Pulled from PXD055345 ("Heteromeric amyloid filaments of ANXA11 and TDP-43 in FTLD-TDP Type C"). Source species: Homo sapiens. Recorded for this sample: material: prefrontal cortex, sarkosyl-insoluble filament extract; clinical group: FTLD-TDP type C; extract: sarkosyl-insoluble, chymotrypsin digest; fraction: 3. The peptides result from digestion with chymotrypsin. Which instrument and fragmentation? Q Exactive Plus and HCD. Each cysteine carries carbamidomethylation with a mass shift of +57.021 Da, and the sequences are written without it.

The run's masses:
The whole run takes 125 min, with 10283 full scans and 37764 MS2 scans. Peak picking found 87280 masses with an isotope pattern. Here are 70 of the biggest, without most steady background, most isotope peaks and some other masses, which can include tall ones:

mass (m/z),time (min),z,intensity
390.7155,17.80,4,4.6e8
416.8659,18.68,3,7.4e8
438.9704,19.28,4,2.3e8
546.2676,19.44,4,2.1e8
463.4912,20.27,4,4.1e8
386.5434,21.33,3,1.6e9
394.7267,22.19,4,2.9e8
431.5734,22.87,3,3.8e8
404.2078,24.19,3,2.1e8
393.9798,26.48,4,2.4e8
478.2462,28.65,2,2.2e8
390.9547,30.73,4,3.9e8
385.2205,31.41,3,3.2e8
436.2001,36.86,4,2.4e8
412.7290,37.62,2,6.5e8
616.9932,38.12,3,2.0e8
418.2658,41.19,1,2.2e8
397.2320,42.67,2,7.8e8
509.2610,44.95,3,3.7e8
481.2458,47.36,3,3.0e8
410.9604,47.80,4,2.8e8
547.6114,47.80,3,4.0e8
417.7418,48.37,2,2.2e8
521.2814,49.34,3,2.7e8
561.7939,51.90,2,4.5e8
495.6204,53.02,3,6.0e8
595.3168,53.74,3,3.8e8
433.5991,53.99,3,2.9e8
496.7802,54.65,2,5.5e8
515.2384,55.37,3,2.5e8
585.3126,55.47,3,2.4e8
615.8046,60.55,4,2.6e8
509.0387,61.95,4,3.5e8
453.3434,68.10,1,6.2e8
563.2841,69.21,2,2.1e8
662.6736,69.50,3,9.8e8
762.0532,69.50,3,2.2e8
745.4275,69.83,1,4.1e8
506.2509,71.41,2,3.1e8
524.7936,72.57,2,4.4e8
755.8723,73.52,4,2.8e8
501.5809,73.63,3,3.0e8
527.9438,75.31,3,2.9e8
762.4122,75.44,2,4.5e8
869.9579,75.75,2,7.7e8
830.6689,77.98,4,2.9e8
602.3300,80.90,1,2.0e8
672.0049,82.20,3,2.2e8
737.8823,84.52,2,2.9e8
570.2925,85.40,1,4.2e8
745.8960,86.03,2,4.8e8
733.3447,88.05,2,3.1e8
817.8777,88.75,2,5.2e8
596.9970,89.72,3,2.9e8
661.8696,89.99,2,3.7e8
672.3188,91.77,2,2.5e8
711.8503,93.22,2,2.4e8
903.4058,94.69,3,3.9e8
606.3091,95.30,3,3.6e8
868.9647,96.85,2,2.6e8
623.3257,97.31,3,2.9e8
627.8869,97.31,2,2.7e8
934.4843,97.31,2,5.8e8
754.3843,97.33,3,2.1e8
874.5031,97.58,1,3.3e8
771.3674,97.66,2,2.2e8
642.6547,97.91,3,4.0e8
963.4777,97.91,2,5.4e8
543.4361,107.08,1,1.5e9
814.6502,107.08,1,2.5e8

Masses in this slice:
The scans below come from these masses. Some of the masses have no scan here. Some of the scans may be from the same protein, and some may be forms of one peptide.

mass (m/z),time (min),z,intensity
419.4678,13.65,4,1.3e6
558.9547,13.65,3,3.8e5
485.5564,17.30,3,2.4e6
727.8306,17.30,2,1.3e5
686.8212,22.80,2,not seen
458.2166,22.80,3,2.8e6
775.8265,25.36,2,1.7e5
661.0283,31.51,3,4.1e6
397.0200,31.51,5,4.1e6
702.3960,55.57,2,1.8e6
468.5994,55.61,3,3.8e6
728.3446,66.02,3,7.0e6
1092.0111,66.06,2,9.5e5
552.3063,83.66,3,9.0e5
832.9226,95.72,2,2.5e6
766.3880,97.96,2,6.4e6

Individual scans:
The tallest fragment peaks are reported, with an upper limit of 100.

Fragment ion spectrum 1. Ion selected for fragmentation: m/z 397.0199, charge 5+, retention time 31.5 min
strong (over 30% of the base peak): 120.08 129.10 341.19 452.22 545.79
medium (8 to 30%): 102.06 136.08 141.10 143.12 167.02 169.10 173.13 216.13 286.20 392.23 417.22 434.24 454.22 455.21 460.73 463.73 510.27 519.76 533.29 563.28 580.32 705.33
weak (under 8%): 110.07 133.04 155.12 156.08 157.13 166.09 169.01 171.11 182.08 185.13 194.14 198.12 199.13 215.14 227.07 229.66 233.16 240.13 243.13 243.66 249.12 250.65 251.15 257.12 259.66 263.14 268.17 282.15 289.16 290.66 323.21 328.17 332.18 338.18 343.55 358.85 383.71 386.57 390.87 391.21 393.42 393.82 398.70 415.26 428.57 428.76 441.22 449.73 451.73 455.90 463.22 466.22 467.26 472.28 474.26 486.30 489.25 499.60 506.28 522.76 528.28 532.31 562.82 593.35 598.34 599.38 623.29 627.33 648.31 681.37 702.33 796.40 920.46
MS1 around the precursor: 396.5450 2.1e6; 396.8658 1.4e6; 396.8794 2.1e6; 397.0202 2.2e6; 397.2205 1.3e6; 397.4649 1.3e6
Fragment assignments: {"y1 +Y": 182.08, "y2 +R": 338.18, "y3 +N": 452.22, "y4 +K": 580.32, "y4 2+": 290.66, "y5 +T": 681.37, "y5 2+": 341.19, "y6 +D": 796.40, "y6 2+": 398.70, "y7 2+ +E": 463.22, "y8 2+ +L": 519.76, "y9 2+ +S": 563.28, "y10 2+ +K": 627.33, "b2 +SK": 216.13, "b4 +KA": 415.26, "b5 +A": 486.30, "b5 2+": 243.66, "b6 +L": 599.38, "b8 2+ +EK": 428.76, "b9 2+ +S": 472.28, "b11 2+ +LE": 593.35, "b12 3+ +D": 434.24, "y4-NH3 2+": 282.15, "y5-H2O 2+": 332.18, "y7-H2O 2+": 454.22, "b2-H2O": 198.12, "b4-H2O 2+": 199.13, "p-H2O 5+": 393.42, "E immonium": 102.06, "Y immonium": 136.08}
Candidates:
  SKKAALEKSLEDTKNRY - high, 99%
Source protein: Keratin, type I cytoskeletal 9 (KRT9, P35527) (or a close relative), a common contaminant
Likely interfering peptide: PAVSKGDGMRGL (3+), giving b2 169.10, b3 268.17, y5 533.29, y6 648.31, y7 705.33, y9 920.46

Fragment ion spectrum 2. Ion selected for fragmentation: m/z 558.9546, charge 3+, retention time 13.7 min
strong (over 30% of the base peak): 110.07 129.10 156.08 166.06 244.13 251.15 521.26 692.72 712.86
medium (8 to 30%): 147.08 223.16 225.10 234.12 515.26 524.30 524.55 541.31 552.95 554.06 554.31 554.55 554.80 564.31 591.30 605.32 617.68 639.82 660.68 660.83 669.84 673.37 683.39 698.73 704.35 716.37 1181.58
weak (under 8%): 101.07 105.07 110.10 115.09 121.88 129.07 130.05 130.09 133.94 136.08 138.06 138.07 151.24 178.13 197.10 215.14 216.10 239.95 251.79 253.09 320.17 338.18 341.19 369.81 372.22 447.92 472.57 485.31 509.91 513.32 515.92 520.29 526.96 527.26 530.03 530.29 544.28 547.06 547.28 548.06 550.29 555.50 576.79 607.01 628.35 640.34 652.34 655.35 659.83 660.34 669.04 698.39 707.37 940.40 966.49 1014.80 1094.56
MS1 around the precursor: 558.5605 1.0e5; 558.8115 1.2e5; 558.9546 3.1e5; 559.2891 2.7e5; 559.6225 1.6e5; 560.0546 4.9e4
Fragment assignments: {"y1 +Q": 147.08, "y2 +P": 244.13, "y3 +K": 372.22, "y4 +I": 485.31, "y10 2+": 605.32, "y12 2+ +SQ": 712.86, "y13 3+ +H": 521.26, "b2 +IH": 251.15, "b3 +S": 338.18, "b12 2+": 716.37, "y1-H2O": 129.07, "y1-NH3": 130.05, "y11-H2O 2+": 660.34, "y11-NH3 2+": 660.83, "y12-NH3 2+": 704.35, "b3-H2O": 320.17, "b12-H2O 2+": 707.37, "a2": 223.16, "p-H2O 3+": 552.95, "int. RDIK": 513.32, "Q immonium": 101.07, "H immonium": 110.07}
Candidates:
  IHSQGVCHRDIKPQ - high, 98%
Source protein: Glycogen synthase kinase-3 alpha (GSK3A, P49840)

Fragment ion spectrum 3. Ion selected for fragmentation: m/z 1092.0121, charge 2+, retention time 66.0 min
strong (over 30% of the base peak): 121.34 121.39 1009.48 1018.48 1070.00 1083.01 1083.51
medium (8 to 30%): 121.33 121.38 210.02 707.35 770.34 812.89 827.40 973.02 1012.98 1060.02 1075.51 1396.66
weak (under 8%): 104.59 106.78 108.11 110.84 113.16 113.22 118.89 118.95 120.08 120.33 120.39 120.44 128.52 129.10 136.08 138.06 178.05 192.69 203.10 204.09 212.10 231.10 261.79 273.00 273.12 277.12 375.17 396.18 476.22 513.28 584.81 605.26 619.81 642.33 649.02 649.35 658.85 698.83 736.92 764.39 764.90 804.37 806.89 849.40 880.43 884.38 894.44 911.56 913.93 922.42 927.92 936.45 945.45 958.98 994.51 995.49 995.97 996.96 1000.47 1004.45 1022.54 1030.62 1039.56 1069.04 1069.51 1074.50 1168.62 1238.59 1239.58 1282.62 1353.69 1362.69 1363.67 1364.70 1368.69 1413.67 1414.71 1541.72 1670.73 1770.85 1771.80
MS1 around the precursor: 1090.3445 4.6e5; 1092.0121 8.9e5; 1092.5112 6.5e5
Fragment assignments: {"y3 +TEF": 396.18, "y6 +PNY": 770.34, "y7 +N": 884.38, "y12": 1541.72, "y13 +E": 1670.73, "y14 2+ +R": 913.93, "y16 2+ +PT": 1012.98, "b5": 513.28, "b6 +E": 642.33, "b9 +QIR": 1039.56, "b10 +E": 1168.62, "b10 2+": 584.81, "b12 +MN": 1413.67, "b12 2+": 707.35, "b14 2+ +PN": 812.89, "b15 2+ +Y": 894.44, "b17 2+ +TE": 1009.48, "y2-H2O": 277.12, "y16-NH3 2+": 1004.45, "b9-NH3": 1022.54, "b11-NH3": 1282.62, "b12-NH3": 1396.66, "b12-NH3 2+": 698.83, "b14-NH3 2+": 804.37, "b15-NH3": 1770.85, "b16-NH3 2+": 936.45, "b17-H2O 2+": 1000.47, "p-H2O 2+": 1083.01, "p-NH3 2+": 1083.51, "int. PNY": 375.17, "int. PNYT": 476.22, "F immonium": 120.08, "Y immonium": 136.08}
Candidates:
  GTPTREQIREMNPNYTEF - high, 99%
Source protein: Glycogen synthase kinase-3 alpha (GSK3A, P49840) (or a close relative)

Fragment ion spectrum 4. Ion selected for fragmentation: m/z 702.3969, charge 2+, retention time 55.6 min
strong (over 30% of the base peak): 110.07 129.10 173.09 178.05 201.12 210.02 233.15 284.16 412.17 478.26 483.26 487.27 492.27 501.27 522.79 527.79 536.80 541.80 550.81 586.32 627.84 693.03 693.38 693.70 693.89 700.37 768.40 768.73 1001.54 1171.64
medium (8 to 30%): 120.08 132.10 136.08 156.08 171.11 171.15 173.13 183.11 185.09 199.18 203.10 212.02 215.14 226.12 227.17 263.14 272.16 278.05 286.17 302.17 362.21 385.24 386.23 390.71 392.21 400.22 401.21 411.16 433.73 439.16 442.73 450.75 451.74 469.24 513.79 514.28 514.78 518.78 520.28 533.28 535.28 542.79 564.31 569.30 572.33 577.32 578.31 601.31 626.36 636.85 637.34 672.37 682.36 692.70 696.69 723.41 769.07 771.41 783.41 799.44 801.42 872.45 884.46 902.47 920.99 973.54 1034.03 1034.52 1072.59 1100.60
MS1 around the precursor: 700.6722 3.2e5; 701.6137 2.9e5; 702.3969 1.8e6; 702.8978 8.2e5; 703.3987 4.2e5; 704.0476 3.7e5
Fragment assignments: {"y1 +L": 132.10, "y2 +T": 233.15, "b6": 601.31, "b7 +V": 700.37, "b8 +T": 801.42, "b8 2+": 401.21, "b9 +T": 902.47, "b9 2+": 451.74, "b10 +V": 1001.54, "b10 2+": 501.27, "b11 +V": 1100.60, "b11 2+": 550.81, "b12 +A": 1171.64, "b12 2+": 586.32, "b13 2+ +T": 636.85, "y2-H2O": 215.14, "y3-H2O": 286.17, "y4-H2O": 385.24, "b7-H2O": 682.36, "b8-H2O": 783.41, "b8-H2O 2+": 392.21, "b9-H2O": 884.46, "b9-H2O 2+": 442.73, "b10-H2O 2+": 492.27, "b11-H2O 2+": 541.80, "b12-H2O 2+": 577.32, "b13-H2O 2+": 627.84, "a10": 973.54, "int. VAT": 272.16, "int. VTT-H2O": 284.16, "int. VTT": 302.17}
Candidates:
  GRDSGKVTTVVATL - high, 99%
Source protein: Glycogen synthase kinase-3 alpha (GSK3A, P49840)

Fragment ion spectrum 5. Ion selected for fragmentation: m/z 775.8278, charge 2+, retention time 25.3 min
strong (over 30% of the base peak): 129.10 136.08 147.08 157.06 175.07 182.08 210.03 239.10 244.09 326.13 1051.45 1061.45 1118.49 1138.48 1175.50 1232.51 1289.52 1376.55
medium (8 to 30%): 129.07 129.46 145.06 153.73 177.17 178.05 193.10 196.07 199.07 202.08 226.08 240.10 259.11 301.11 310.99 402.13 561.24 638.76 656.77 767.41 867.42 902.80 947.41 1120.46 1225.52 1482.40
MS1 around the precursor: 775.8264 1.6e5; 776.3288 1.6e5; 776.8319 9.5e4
Fragment assignments: {"y1 +Y": 182.08, "y2 +G": 239.10, "y3 +S": 326.13, "y9": 947.41, "y11 +GG": 1061.45, "y12 +G": 1118.49, "y13 +G": 1175.50, "y14 +G": 1232.51, "y15 +G": 1289.52, "y16 +S": 1376.55, "b2 +SS": 175.07, "b13": 1051.45, "b14 +S": 1138.48, "b15 +S": 1225.52, "b16 2+ +S": 656.77, "b2-H2O": 157.06, "b3-H2O": 244.09, "b4-H2O": 301.11, "b14-H2O": 1120.46, "b14-NH3 2+": 561.24, "a2": 147.08, "int. SG": 145.06, "int. SGG": 202.08, "Y immonium": 136.08}
Candidates:
  SSSGGGGGGGRFSSSSGY - high, 99%
Source protein: Keratin, type I cytoskeletal 9 (KRT9, P35527) (or a close relative), a common contaminant

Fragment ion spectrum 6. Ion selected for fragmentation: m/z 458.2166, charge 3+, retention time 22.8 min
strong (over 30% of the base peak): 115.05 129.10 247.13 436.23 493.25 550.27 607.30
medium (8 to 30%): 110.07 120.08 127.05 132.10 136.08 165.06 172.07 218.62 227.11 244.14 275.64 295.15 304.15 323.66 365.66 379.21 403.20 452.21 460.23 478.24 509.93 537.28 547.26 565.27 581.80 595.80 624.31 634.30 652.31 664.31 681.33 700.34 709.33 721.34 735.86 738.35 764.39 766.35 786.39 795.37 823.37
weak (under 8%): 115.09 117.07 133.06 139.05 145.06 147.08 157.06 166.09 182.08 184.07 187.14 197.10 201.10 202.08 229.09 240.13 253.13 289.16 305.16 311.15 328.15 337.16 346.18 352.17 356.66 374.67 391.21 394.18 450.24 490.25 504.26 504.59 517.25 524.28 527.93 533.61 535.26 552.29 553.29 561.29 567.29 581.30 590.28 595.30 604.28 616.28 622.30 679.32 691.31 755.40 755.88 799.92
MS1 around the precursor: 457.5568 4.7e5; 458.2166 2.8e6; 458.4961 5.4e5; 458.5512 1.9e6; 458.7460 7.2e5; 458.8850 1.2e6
Fragment assignments: {"y1 +F": 166.09, "y3 +GR": 379.21, "y4 +G": 436.23, "y4 2+": 218.62, "y5 +G": 493.25, "y5 2+": 247.13, "y6 +G": 550.27, "y6 2+": 275.64, "y7 +G": 607.30, "y7 2+": 304.15, "y8 +G": 664.31, "y9 +G": 721.34, "y12 3+ +SSS": 328.15, "b2 +SR": 244.14, "b3 +F": 391.21, "b4 +S": 478.24, "b5 +S": 565.27, "b6 +S": 652.31, "b7 +G": 709.33, "b8 +G": 766.35, "b9 +G": 823.37, "b14 2+": 604.28, "y2-NH3": 305.16, "b2-NH3": 227.11, "b4-H2O": 460.23, "b5-H2O": 547.26, "b6-H2O": 634.30, "b7-H2O": 691.31, "b8-H2O 2+": 374.67, "a4": 450.24, "a5": 537.28, "a6": 624.31, "a7": 681.33, "a8": 738.35, "a9": 795.37, "p-H2O 3+": 452.21, "int. GG": 115.05, "int. SG-CO": 117.07, "int. SG-H2O": 127.05, "int. SG": 145.06, "int. GGG": 172.07, "int. SGG-H2O": 184.07, "int. SGG": 202.08, "int. GGGG": 229.09, "F immonium": 120.08}
Candidates:
  SRFSSSGGGGGGGRF - high, 99%
Source protein: Keratin, type I cytoskeletal 9 (KRT9, P35527) (or a close relative), a common contaminant

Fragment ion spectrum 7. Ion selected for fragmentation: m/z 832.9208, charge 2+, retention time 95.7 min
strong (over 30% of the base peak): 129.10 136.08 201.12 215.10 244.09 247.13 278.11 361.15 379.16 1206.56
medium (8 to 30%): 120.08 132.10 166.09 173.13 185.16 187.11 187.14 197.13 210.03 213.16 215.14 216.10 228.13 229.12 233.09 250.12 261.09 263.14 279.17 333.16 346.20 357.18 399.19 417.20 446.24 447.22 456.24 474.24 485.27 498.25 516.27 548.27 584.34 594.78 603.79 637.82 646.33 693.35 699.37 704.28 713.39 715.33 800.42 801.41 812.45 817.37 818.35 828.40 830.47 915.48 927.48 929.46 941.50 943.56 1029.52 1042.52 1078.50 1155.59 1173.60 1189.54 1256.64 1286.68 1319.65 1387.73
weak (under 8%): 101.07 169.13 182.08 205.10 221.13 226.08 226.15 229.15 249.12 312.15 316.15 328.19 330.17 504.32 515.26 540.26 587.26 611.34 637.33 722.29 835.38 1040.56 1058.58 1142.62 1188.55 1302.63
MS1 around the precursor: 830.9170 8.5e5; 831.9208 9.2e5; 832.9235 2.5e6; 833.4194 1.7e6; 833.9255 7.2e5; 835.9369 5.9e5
Fragment assignments: {"y1 +L": 132.10, "y2 +D": 247.13, "y3 +V": 346.20, "y7": 830.47, "y9 +DL": 1058.58, "y10 +D": 1173.60, "y11 +I": 1286.68, "y12 +T": 1387.73, "b2 +YN": 278.11, "b3 +T": 379.16, "b7": 835.38, "b9 +KD": 1078.50, "b10 +Q": 1206.56, "b10 2+": 603.79, "b11 +I": 1319.65, "y2-H2O": 229.12, "y3-H2O": 328.19, "y7-H2O": 812.45, "y9-H2O": 1040.56, "y10-H2O": 1155.59, "b2-NH3": 261.09, "b3-H2O": 361.15, "b4-H2O": 474.24, "b6-H2O": 704.28, "b7-H2O": 817.37, "b7-NH3": 818.35, "b10-H2O": 1188.55, "b10-NH3": 1189.54, "b10-H2O 2+": 594.78, "b11-NH3": 1302.63, "a2": 250.12, "int. IV-CO": 185.16, "int. VD-CO": 187.11, "int. TI-CO": 187.14, "int. TI-H2O": 197.13, "int. IV": 213.16, "int. VD": 215.10, "int. TI": 215.14, "int. NT": 216.10, "int. DQ": 244.09, "int. TID-H2O": 312.15, "int. TID": 330.17, "int. DQI": 357.18, "int. LKDQ": 485.27, "Q immonium": 101.07, "Y immonium": 136.08}
Candidates:
  YNTIDDLKDQIVDL - high, 99%
Source protein: Keratin, type I cytoskeletal 9 (KRT9, P35527) (or a close relative), a common contaminant

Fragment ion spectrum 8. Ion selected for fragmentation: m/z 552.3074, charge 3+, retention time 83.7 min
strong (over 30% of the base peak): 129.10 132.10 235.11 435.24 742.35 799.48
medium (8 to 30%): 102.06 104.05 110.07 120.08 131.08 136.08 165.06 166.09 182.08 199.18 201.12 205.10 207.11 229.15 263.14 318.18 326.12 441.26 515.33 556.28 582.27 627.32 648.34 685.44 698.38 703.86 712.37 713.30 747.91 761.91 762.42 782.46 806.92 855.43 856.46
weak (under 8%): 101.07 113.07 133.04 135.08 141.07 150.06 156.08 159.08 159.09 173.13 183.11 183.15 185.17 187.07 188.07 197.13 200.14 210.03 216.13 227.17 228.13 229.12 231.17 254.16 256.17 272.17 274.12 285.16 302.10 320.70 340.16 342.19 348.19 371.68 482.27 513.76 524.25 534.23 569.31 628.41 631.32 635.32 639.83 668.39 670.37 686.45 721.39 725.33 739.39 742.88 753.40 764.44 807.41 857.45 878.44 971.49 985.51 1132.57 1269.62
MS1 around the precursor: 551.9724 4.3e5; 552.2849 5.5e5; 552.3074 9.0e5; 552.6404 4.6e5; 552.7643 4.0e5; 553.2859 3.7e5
Fragment assignments: {"y1 +L": 132.10, "y2 +V": 231.17, "y4 +RQ": 515.33, "y5 +L": 628.41, "y6 +G": 685.44, "y7 +N": 799.48, "b3 +RQG": 342.19, "b4 +V": 441.26, "b5 +D": 556.28, "b6 +A": 627.32, "b7 +D": 742.35, "b7 2+": 371.68, "b8 +I": 855.43, "b10 2+ +NG": 513.76, "b12 2+ +LR": 648.34, "b13 2+ +Q": 712.37, "b14 2+ +V": 761.91, "y7-NH3": 782.46, "b7-NH3": 725.33, "b12-NH3 2+": 639.83, "b13-NH3 2+": 703.86, "b14-NH3 2+": 753.40, "int. DAD": 302.10, "Q immonium": 101.07}
Candidates:
  RQGVDADINGLRQVL picked at isotope +1 - high, 99%
Source protein: Keratin, type I cytoskeletal 9 (KRT9, P35527) (or a close relative), a common contaminant

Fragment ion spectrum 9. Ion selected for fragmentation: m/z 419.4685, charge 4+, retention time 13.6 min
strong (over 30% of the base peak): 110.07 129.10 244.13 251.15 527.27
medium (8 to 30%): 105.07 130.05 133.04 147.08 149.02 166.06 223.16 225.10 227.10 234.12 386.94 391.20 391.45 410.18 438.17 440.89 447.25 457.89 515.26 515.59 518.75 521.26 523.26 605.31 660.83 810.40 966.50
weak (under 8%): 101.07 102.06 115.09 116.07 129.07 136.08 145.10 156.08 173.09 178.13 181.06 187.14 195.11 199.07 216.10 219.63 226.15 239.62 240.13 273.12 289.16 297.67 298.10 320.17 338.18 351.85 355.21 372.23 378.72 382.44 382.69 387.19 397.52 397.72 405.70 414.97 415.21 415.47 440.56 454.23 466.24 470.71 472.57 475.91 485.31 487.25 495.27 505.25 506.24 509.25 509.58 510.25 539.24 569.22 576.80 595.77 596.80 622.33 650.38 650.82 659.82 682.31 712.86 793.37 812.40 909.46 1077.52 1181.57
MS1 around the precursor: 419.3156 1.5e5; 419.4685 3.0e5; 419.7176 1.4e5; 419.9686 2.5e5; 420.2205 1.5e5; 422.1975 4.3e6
Same neutral mass as scan 2, at another charge and at about the same time. Recurring here: that scan's b3, y1, y2, y3, y4, y10 2+, y12 2+ and y13 3+.
Fragment assignments: {"y1 +Q": 147.08, "y2 +P": 244.13, "y3 +K": 372.23, "y4 +I": 485.31, "y6 2+ +RD": 378.72, "y7 2+ +H": 447.25, "y8 2+ +C": 527.27, "y8 3+": 351.85, "y9 2+ +V": 576.80, "y10 2+ +G": 605.31, "y12 2+ +SQ": 712.86, "y13 3+ +H": 521.26, "y13 4+": 391.20, "b2 +IH": 251.15, "b3 +S": 338.18, "b4 +Q": 466.24, "b5 +G": 523.26, "b6 +V": 622.33, "b10 2+": 595.77, "b10 3+": 397.52, "y1-H2O": 129.07, "y1-NH3": 130.05, "y2-NH3": 227.10, "y8-NH3 2+": 518.75, "y10-NH3 2+": 596.80, "y11-NH3 2+": 660.83, "b3-H2O": 320.17, "b5-H2O": 505.25, "b5-NH3": 506.24, "a2": 223.16, "a5": 495.27, "p-H2O 4+": 414.97, "p-NH3 4+": 415.21, "int. SQ": 216.10, "int. HS": 225.10, "int. KP": 226.15, "int. SQG": 273.12, "int. CH": 298.10, "int. HSQG": 410.18, "int. CHRD": 569.22, "Q immonium": 101.07, "H immonium": 110.07, "C(cam) immonium": 133.04, "y13 4+ M+1": 391.45, "p-NH3 4+ M+1": 415.47}
Candidates:
  IHSQGVCHRDIKPQ - high, 99%
Source protein: Glycogen synthase kinase-3 alpha (GSK3A, P49840)

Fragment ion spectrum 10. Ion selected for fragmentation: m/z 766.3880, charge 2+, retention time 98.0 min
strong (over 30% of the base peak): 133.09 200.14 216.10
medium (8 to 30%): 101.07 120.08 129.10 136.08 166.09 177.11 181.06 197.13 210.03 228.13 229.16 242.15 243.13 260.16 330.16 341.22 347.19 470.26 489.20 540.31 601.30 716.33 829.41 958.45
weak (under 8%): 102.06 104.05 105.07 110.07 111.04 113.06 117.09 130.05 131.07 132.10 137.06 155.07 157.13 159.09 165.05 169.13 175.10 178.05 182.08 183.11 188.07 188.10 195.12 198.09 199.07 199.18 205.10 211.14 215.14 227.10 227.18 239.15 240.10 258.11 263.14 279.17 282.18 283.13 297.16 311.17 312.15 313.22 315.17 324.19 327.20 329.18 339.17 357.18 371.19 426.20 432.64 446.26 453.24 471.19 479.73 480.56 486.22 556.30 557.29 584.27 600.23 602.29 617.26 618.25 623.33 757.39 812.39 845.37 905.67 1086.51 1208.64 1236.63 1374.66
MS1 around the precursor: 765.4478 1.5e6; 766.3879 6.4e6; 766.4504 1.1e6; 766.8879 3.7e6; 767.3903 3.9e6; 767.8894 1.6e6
Fragment assignments: {"y1 +L": 132.10, "y2 +Q": 260.16, "y3 +S": 347.19, "y4 +V": 446.26, "b2 +NL": 228.13, "b3 +L": 341.22, "b4 +E": 470.26, "b5 +M": 601.30, "b6 +D": 716.33, "b7 +I": 829.41, "b8 +E": 958.45, "b9 +Q": 1086.51, "y2-H2O": 242.15, "y2-NH3": 243.13, "y3-H2O": 329.18, "y3-NH3": 330.16, "y5-H2O": 556.30, "y5-NH3": 557.29, "b3-NH3": 324.19, "b5-NH3": 584.27, "b7-NH3": 812.39, "a2": 200.14, "a3": 313.22, "p-H2O 2+": 757.39, "int. QVS-H2O": 297.16, "int. QVS": 315.17, "int. EQV-H2O": 339.17, "int. EQV": 357.18, "int. IEQ": 371.19, "int. DIEQ": 486.22, "int. LEMD": 489.20, "Q immonium": 101.07, "E immonium": 102.06, "M immonium": 104.05}
Candidates:
  NLLEMDIEQVSQL - high, 99%
Source protein: Endophilin-A1 (SH3GL2, Q99962)

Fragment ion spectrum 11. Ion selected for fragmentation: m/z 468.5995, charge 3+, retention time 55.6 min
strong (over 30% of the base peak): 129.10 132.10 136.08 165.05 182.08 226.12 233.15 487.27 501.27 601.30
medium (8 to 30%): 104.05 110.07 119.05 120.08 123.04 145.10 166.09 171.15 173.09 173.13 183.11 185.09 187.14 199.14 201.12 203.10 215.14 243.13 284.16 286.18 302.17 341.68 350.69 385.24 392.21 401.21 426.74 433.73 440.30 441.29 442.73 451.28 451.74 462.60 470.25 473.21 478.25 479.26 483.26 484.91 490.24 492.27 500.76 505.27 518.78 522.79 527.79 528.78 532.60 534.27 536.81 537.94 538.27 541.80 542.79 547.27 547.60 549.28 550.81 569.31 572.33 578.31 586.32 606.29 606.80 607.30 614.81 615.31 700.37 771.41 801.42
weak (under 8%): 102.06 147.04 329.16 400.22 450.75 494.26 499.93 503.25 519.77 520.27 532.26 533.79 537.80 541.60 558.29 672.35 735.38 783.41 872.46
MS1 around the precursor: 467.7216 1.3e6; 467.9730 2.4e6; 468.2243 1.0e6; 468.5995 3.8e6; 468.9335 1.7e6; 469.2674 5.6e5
The same neutral mass as scan 4, at another charge and at about the same time. Recurring here: scan 4's b8, b8 2+, b9 2+, b10 2+, b11 2+, b12 2+, y1 and y2.
Fragment assignments: {"y1 +L": 132.10, "y2 +T": 233.15, "b3 +GRD": 329.16, "b5 +SG": 473.21, "b6 +K": 601.30, "b7 +V": 700.37, "b7 2+": 350.69, "b8 +T": 801.42, "b8 2+": 401.21, "b9 2+ +T": 451.74, "b10 2+ +V": 501.27, "b11 2+ +V": 550.81, "b12 2+ +A": 586.32, "y2-H2O": 215.14, "y3-H2O": 286.18, "y4-H2O": 385.24, "b7-H2O 2+": 341.68, "b8-H2O": 783.41, "b8-H2O 2+": 392.21, "b9-H2O 2+": 442.73, "b10-H2O 2+": 492.27, "b11-H2O 2+": 541.80, "p-H2O 3+": 462.60, "int. VTT-H2O": 284.16, "int. VTT": 302.17}
Candidates:
  GRDSGKVTTVVATL - high, 99%
Source protein: Glycogen synthase kinase-3 alpha (GSK3A, P49840)

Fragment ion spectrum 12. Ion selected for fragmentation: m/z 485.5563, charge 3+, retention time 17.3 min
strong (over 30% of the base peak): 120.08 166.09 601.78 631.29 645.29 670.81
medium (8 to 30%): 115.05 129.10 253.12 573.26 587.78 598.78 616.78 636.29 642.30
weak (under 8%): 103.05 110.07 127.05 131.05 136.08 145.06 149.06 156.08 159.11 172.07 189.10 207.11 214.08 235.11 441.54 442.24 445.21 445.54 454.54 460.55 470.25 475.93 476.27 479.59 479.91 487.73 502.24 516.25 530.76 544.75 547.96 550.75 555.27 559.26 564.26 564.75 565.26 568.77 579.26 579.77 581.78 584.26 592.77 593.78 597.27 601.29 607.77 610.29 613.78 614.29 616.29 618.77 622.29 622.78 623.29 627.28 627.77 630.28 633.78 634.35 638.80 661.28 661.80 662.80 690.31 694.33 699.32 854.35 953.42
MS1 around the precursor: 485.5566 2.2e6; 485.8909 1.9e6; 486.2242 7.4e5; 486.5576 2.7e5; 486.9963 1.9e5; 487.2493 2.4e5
Fragment assignments: {"y1 +F": 166.09, "y2 +S": 253.12, "y8": 694.33, "y9 +C": 854.35, "y10 +V": 953.42, "y11 2+ +R": 555.27, "y12 2+ +S": 598.78, "y13 2+ +S": 642.30, "y14 2+ +G": 670.81, "y15 2+ +G": 699.32, "b2 +GG": 115.05, "b3 +G": 172.07, "b6 +SSR": 502.24, "b10 2+": 487.73, "b11 2+ +G": 516.25, "b12 2+ +G": 544.75, "b13 2+ +G": 573.26, "b14 2+ +G": 601.78, "b15 2+ +S": 645.29, "y2-H2O": 235.11, "y13-NH3 2+": 633.78, "y14-H2O 2+": 661.80, "y15-H2O 2+": 690.31, "b13-H2O 2+": 564.26, "b13-NH3 2+": 564.75, "b14-H2O 2+": 592.77, "b15-H2O 2+": 636.29, "int. GS-H2O": 127.05, "int. GS": 145.06, "F immonium": 120.08}
Candidates:
  GGGSSRVCGRGGGGSF - high, 99%
Source protein: Keratin, type I cytoskeletal 9 (KRT9, P35527) (or a close relative), a common contaminant

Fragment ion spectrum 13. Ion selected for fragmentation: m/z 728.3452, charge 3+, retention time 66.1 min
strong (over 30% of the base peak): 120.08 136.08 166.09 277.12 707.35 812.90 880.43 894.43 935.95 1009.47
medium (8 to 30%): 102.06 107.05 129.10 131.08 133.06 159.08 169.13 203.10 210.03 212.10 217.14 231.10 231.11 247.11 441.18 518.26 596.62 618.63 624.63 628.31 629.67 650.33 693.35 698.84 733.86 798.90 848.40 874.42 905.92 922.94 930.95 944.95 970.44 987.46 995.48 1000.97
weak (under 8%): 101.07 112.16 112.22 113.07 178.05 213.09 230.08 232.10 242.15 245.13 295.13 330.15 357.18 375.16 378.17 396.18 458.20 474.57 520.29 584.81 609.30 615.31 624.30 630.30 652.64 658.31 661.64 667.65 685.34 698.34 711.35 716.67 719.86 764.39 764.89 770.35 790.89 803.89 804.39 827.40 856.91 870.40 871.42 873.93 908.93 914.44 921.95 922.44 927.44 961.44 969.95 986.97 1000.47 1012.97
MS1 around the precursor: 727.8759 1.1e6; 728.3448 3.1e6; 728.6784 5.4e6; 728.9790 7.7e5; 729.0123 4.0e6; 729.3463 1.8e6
The same neutral mass as scan 3, at another charge and at about the same time. Shared peaks include scan 3's b10 2+, b12 2+, b14 2+, b15 2+, b17 2+, y3 and y16 2+.
Fragment assignments: {"y1 +F": 166.09, "y2 +E": 295.13, "y3 +T": 396.18, "y16 2+": 1012.97, "b2 +GT": 159.08, "b4 +PT": 357.18, "b9 2+": 520.29, "b10 2+ +E": 584.81, "b11 2+ +M": 650.33, "b12 2+ +N": 707.35, "b14 2+ +PN": 812.90, "b15 2+ +Y": 894.43, "b16 2+ +T": 944.95, "b17 2+ +E": 1009.47, "y2-H2O": 277.12, "y3-H2O": 378.17, "b12-H2O 2+": 698.34, "b12-NH3 2+": 698.84, "b14-H2O 2+": 803.89, "b14-NH3 2+": 804.39, "b16-H2O 2+": 935.95, "b17-H2O 2+": 1000.47, "b17-NH3 2+": 1000.97, "a2": 131.08, "int. TE-CO": 203.10, "int. NP": 212.10, "int. TE-H2O": 213.09, "int. TE": 231.10, "int. QI": 242.15, "int. PNY": 375.16, "Q immonium": 101.07, "E immonium": 102.06, "F immonium": 120.08, "Y immonium": 136.08}
Candidates:
  GTPTREQIREMNPNYTEF - high, 99%
Source protein: Glycogen synthase kinase-3 alpha (GSK3A, P49840) (or a close relative)

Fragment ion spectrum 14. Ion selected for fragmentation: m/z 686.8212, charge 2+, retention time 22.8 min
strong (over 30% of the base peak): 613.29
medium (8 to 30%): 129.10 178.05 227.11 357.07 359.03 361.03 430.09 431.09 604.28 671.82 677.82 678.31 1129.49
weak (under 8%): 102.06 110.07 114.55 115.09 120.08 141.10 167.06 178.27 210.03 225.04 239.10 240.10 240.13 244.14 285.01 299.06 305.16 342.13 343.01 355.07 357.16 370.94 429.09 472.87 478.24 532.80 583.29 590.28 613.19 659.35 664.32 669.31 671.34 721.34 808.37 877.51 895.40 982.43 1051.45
The same neutral mass as scan 6, in a different charge state and at about the same time. The peaks in common include scan 6's b2, b4, b14 2+, y8 and y9.
Fragment assignments: {"y8": 664.32, "y9 +G": 721.34, "y10 +S": 808.37, "y11 +S": 895.40, "y12 +S": 982.43, "y13 +F": 1129.49, "b2 +SR": 244.14, "b4 +FS": 478.24, "b13": 1051.45, "b14 2+ +R": 604.28, "y2-NH3": 305.16, "y7-NH3": 590.28, "b2-NH3": 227.11, "p-H2O 2+": 677.82, "p-NH3 2+": 678.31, "F immonium": 120.08}
Candidates:
  SRFSSSGGGGGGGRF - high, 99%
Source protein: Keratin, type I cytoskeletal 9 (KRT9, P35527) (or a close relative), a common contaminant

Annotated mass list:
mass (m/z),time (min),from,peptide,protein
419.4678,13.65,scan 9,IHSQGVCHRDIKPQ,GSK3A
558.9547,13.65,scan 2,IHSQGVCHRDIKPQ,GSK3A
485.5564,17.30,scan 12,GGGSSRVCGRGGGGSF,"KRT9 (or a close relative), a contaminant"
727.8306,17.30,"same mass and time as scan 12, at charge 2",GGGSSRVCGRGGGGSF,"KRT9 (or a close relative), a contaminant"
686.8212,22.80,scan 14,SRFSSSGGGGGGGRF,"KRT9 (or a close relative), a contaminant"
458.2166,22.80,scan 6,SRFSSSGGGGGGGRF,"KRT9 (or a close relative), a contaminant"
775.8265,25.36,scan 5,SSSGGGGGGGRFSSSSGY,"KRT9 (or a close relative), a contaminant"
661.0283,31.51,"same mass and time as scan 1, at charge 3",SKKAALEKSLEDTKNRY,"KRT9 (or a close relative), a contaminant"
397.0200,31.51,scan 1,SKKAALEKSLEDTKNRY,"KRT9 (or a close relative), a contaminant"
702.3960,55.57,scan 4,GRDSGKVTTVVATL,GSK3A
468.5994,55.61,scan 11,GRDSGKVTTVVATL,GSK3A
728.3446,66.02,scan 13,GTPTREQIREMNPNYTEF,GSK3A (or a close relative)
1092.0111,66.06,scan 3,GTPTREQIREMNPNYTEF,GSK3A (or a close relative)
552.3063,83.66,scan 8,RQGVDADINGLRQVL picked at isotope +1,"KRT9 (or a close relative), a contaminant"
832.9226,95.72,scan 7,YNTIDDLKDQIVDL,"KRT9 (or a close relative), a contaminant"
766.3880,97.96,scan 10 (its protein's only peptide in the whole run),NLLEMDIEQVSQL,SH3GL2 (rests on one peptide)

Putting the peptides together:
- Scans 1, 5, 6, 7, 8, 12 and 14: 6 peptides of Keratin, type I cytoskeletal 9 (KRT9, P35527), a common contaminant. These scans cover residues 33-69, 205-218, 250-264 and 389-405 of its 623 residues.
- Scans 2, 3, 4, 9, 11 and 13: 3 peptides of Glycogen synthase kinase-3 alpha (GSK3A, P49840). These scans cover residues 94-107, 235-248 and 337-354 of its 483 residues. 1 of the peptides could also come from a close relative.